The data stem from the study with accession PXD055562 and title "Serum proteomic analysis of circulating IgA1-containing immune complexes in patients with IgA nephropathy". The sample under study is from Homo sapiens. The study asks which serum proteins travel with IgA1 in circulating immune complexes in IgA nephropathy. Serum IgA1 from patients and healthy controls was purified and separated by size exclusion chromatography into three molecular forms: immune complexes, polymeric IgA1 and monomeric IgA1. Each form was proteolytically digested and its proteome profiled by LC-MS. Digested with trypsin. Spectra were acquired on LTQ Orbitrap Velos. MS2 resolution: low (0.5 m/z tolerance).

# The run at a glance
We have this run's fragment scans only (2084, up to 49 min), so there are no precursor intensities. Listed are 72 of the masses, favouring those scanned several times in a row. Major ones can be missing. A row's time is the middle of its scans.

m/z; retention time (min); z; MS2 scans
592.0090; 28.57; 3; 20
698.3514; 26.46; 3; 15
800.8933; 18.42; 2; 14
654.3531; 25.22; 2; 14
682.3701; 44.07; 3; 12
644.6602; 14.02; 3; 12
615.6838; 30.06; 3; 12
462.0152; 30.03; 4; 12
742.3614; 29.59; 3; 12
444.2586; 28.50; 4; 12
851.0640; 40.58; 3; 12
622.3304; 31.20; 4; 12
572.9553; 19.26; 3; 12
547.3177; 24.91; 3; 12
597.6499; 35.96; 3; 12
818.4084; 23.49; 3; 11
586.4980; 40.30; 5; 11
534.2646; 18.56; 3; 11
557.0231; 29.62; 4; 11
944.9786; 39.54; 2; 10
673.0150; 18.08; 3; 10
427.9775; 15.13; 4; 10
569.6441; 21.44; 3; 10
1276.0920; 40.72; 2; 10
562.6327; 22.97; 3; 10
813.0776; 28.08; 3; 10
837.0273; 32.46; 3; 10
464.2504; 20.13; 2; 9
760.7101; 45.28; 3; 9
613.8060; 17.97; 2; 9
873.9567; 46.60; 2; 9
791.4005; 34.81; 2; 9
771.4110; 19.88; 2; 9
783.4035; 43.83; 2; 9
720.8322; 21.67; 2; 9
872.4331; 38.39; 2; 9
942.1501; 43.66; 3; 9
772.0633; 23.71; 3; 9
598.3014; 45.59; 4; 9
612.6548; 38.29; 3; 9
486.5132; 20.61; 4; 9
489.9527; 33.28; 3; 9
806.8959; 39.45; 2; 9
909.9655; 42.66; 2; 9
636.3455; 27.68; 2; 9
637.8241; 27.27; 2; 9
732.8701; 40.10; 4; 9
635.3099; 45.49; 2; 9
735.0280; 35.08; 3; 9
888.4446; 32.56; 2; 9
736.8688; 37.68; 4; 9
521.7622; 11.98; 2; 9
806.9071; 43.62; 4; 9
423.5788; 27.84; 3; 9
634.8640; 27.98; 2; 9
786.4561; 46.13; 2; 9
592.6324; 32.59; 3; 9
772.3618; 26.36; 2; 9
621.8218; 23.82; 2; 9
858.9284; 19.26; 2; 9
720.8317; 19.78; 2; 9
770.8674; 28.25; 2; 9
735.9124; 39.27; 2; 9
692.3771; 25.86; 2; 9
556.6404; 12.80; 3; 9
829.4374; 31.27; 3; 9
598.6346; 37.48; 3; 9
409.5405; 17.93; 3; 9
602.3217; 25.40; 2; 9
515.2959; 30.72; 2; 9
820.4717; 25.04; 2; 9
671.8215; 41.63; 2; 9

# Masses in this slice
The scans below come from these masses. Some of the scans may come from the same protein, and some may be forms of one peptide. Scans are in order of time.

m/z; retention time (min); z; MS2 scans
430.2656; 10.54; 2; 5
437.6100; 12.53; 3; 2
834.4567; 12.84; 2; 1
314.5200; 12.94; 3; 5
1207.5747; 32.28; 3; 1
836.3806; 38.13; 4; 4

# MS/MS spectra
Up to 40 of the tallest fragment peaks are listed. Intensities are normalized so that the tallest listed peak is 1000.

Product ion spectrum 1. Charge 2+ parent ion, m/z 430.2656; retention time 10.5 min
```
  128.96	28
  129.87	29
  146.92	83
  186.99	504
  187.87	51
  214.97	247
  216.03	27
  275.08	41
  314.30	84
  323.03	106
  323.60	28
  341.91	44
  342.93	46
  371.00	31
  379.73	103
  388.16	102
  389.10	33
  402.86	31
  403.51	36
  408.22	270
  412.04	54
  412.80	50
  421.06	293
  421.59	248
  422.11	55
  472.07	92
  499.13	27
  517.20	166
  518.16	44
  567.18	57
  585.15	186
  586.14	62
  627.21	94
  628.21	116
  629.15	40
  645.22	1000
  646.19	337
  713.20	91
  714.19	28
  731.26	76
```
Peak assignments: no ion series assigned
Best candidate: no reliable match

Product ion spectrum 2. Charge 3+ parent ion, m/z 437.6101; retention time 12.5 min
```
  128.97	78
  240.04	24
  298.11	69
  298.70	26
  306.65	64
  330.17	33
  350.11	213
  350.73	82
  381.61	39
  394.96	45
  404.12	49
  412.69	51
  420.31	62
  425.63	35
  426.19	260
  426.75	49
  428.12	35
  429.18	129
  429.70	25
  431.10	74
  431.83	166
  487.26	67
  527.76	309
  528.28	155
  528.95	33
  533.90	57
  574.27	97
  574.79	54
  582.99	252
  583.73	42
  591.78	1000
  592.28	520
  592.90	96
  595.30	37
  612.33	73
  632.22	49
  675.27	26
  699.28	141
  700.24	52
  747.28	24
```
Peak assignments: no ion series assigned
Best candidate: unknown

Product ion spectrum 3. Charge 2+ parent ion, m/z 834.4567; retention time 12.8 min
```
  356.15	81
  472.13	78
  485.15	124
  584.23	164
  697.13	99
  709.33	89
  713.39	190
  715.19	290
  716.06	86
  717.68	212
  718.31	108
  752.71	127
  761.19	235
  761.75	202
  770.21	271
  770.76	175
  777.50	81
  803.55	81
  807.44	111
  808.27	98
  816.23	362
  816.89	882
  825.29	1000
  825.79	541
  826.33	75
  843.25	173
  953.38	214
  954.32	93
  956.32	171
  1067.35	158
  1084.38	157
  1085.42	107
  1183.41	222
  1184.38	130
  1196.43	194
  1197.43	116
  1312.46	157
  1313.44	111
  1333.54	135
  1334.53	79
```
Peak assignments: y6+ (715.19) | b14++ (761.19) | y10+ (1183.41) | b9+ (953.38) | b13++ (717.68) | b11+ (1196.43) | y12++ (713.39) | y7+ (843.25) | y8+ (956.32) | b6+ (584.23) | b10+ or y9-NH3+ (1067.35) | y9+ (1084.38) | y11+ (1312.46) | b12+ (1333.54) | y10+ isotope (1184.38) | b5+ (485.15) | b11+ isotope (1197.43) | y11+ isotope (1313.44) | y9+ isotope (1085.42) | y6-H2O+ (697.13) | b9+ isotope (954.32) | y6+ isotope (716.06) | y13++ (777.50) | b4+ (356.15) | b12+ isotope (1334.53) | y4+ (472.13)
Best candidate: GGKIEVQLKNEHTSK
Estimated confidence: almost certain, 99%
Protein: Vitamin K-dependent protein S (PROS1, P07225)

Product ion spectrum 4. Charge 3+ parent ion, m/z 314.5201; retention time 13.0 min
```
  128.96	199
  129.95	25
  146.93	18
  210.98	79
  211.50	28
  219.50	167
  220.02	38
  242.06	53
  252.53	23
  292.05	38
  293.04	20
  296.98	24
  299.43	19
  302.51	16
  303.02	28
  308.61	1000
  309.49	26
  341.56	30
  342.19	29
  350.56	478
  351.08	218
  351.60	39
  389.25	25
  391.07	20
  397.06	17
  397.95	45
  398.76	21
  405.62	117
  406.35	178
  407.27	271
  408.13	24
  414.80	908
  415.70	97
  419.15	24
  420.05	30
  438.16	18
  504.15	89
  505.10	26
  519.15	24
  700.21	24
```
Peak assignments: precursor-H2O+++ (308.61) | y6++ (414.80) | y5++ (350.56) | y1-H2O+ (128.96) | y3++ (219.50) | y6-H2O++ (405.62) | b4+ (504.15) | b2+ (242.06) | y2-H2O+ (292.05) | b4+ isotope (505.10) | b3+ (389.25) | y5+ (700.21) | b4++ (252.53) | y3+ (438.16)
Best candidate: IKFDKYK
Estimated confidence: almost certain, 98%
Protein: Apolipoprotein B-100 (APOB, P04114)

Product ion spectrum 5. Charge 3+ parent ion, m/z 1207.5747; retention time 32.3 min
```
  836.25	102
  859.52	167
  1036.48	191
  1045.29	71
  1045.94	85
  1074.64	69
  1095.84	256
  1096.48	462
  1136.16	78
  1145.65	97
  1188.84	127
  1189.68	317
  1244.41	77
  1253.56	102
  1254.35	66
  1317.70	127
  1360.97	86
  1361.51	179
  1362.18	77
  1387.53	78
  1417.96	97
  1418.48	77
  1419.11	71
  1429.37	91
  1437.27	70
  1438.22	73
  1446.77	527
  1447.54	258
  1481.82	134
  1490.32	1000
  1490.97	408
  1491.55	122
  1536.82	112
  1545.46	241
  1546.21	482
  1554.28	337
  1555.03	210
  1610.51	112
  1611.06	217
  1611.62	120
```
Peak assignments: y28++ (1490.32) | y27++ (1446.77) | y29++ (1554.28) | y20++ (1095.84) | y29-H2O++ (1545.46) | y30++ (1611.06) | y25++ (1361.51) | y16++ (859.52) | y24++ (1317.70) | y23+++ or y8+ (836.25) | y23++ (1253.56) | y21++ (1145.65) | y19++ (1045.94) | y13+ (1387.53) | y32+++ (1136.16) | y26++ (1418.48)
Best candidate: VDNALQSGNSQESVTEQDSKDSTYSLSSTLTLSK with an M+1 precursor
Estimated confidence: highly likely, 90%
Protein: Immunoglobulin kappa constant (IGKC, P01834) (or a close relative)

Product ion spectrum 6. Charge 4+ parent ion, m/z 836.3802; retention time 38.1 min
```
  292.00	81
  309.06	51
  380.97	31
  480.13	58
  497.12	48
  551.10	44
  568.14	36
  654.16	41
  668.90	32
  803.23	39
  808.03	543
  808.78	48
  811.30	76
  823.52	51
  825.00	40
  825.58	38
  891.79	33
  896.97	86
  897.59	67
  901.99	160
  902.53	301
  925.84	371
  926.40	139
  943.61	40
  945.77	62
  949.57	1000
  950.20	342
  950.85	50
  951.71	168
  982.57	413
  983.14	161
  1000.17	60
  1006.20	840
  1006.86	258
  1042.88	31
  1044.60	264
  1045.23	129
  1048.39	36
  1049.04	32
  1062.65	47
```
Peak assignments: y26+++ (1006.20) | y25+++ or b16++ (951.71) | y8-H2O+ (926.40) | y18++ (1062.65) | b5+ (654.16) | y21+++ (803.23)
Best candidate: TPEYYPNAGLIM[+15.9949]NYCRNPDAVAAPYCYTR
Estimated confidence: about even, 60%
Runners-up: something else (about even, 40%)
Protein: Apolipoprotein(a) (LPA, P08519), if the peptide is right

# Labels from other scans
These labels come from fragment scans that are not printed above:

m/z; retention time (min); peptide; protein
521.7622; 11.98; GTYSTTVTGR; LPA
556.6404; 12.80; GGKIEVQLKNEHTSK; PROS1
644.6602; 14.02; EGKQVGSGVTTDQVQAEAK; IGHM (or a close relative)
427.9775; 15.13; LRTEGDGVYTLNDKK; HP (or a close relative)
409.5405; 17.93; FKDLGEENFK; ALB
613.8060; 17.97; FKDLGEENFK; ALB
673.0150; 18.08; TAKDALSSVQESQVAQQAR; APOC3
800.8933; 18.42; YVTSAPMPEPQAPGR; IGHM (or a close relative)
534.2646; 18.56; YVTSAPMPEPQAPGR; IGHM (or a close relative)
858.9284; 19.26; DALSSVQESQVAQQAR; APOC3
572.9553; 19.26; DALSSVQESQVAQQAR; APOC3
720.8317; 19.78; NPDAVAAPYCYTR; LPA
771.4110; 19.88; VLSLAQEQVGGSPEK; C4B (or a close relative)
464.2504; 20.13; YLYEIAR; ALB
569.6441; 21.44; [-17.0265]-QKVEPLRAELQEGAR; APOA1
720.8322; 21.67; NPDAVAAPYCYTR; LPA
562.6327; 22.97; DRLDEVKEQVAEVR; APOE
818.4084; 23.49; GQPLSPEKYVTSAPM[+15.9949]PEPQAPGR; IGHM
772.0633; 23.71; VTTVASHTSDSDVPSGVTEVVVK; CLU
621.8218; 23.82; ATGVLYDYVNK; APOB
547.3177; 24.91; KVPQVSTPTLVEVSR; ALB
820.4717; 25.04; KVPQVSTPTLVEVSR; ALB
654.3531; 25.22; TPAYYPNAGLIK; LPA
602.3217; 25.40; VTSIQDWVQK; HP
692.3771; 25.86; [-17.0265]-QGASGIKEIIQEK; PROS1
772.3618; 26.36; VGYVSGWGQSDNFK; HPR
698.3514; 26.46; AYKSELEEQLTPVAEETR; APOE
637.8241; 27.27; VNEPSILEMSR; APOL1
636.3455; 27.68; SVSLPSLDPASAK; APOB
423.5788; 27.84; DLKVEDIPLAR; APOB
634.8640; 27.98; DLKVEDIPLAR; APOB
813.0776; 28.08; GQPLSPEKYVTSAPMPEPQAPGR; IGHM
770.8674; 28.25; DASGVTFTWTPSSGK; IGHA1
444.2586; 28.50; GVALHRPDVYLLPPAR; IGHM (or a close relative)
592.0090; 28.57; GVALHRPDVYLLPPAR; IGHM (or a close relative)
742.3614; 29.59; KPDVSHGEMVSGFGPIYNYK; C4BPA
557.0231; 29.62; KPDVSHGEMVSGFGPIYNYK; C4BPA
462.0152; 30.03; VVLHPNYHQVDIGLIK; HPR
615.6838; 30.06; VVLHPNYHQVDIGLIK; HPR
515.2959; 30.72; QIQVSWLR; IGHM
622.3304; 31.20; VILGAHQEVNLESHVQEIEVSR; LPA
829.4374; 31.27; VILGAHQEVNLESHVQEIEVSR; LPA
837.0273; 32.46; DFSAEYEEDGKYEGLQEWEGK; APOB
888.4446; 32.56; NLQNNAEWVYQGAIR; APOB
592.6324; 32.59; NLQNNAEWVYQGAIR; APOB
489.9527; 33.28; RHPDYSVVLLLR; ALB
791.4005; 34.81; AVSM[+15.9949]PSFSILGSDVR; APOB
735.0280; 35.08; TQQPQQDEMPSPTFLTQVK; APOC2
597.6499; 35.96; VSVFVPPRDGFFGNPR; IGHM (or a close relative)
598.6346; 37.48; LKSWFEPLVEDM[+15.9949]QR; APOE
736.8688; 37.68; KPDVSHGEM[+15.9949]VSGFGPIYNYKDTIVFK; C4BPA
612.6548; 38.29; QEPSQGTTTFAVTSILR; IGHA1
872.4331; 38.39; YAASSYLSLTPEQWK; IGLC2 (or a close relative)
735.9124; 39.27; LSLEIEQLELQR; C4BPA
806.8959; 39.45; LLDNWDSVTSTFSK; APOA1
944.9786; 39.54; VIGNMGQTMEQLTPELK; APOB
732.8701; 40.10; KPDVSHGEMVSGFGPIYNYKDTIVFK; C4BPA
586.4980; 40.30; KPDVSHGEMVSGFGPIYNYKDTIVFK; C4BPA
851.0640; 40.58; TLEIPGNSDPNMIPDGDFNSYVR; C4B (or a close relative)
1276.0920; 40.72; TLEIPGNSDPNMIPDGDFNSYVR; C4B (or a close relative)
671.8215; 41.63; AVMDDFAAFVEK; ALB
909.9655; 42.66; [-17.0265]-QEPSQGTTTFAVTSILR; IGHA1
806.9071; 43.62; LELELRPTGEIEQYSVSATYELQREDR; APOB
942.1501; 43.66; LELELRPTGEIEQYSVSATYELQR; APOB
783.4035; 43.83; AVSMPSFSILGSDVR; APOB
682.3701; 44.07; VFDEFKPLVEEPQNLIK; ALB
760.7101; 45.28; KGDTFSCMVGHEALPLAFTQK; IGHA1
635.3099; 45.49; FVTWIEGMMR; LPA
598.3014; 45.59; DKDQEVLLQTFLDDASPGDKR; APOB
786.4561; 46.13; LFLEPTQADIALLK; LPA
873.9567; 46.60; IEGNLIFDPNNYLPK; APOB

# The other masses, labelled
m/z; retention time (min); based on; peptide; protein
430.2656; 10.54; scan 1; not assigned; -
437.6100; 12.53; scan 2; not assigned; -
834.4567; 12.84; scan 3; GGKIEVQLKNEHTSK; PROS1
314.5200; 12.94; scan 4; IKFDKYK; APOB
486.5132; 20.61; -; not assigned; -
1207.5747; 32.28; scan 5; VDNALQSGNSQESVTEQDSKDSTYSLSSTLTLSK with an M+1 precursor; IGKC (or a close relative)
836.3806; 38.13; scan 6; TPEYYPNAGLIM[+15.9949]NYCRNPDAVAAPYCYTR (uncertain); LPA, if the peptide is right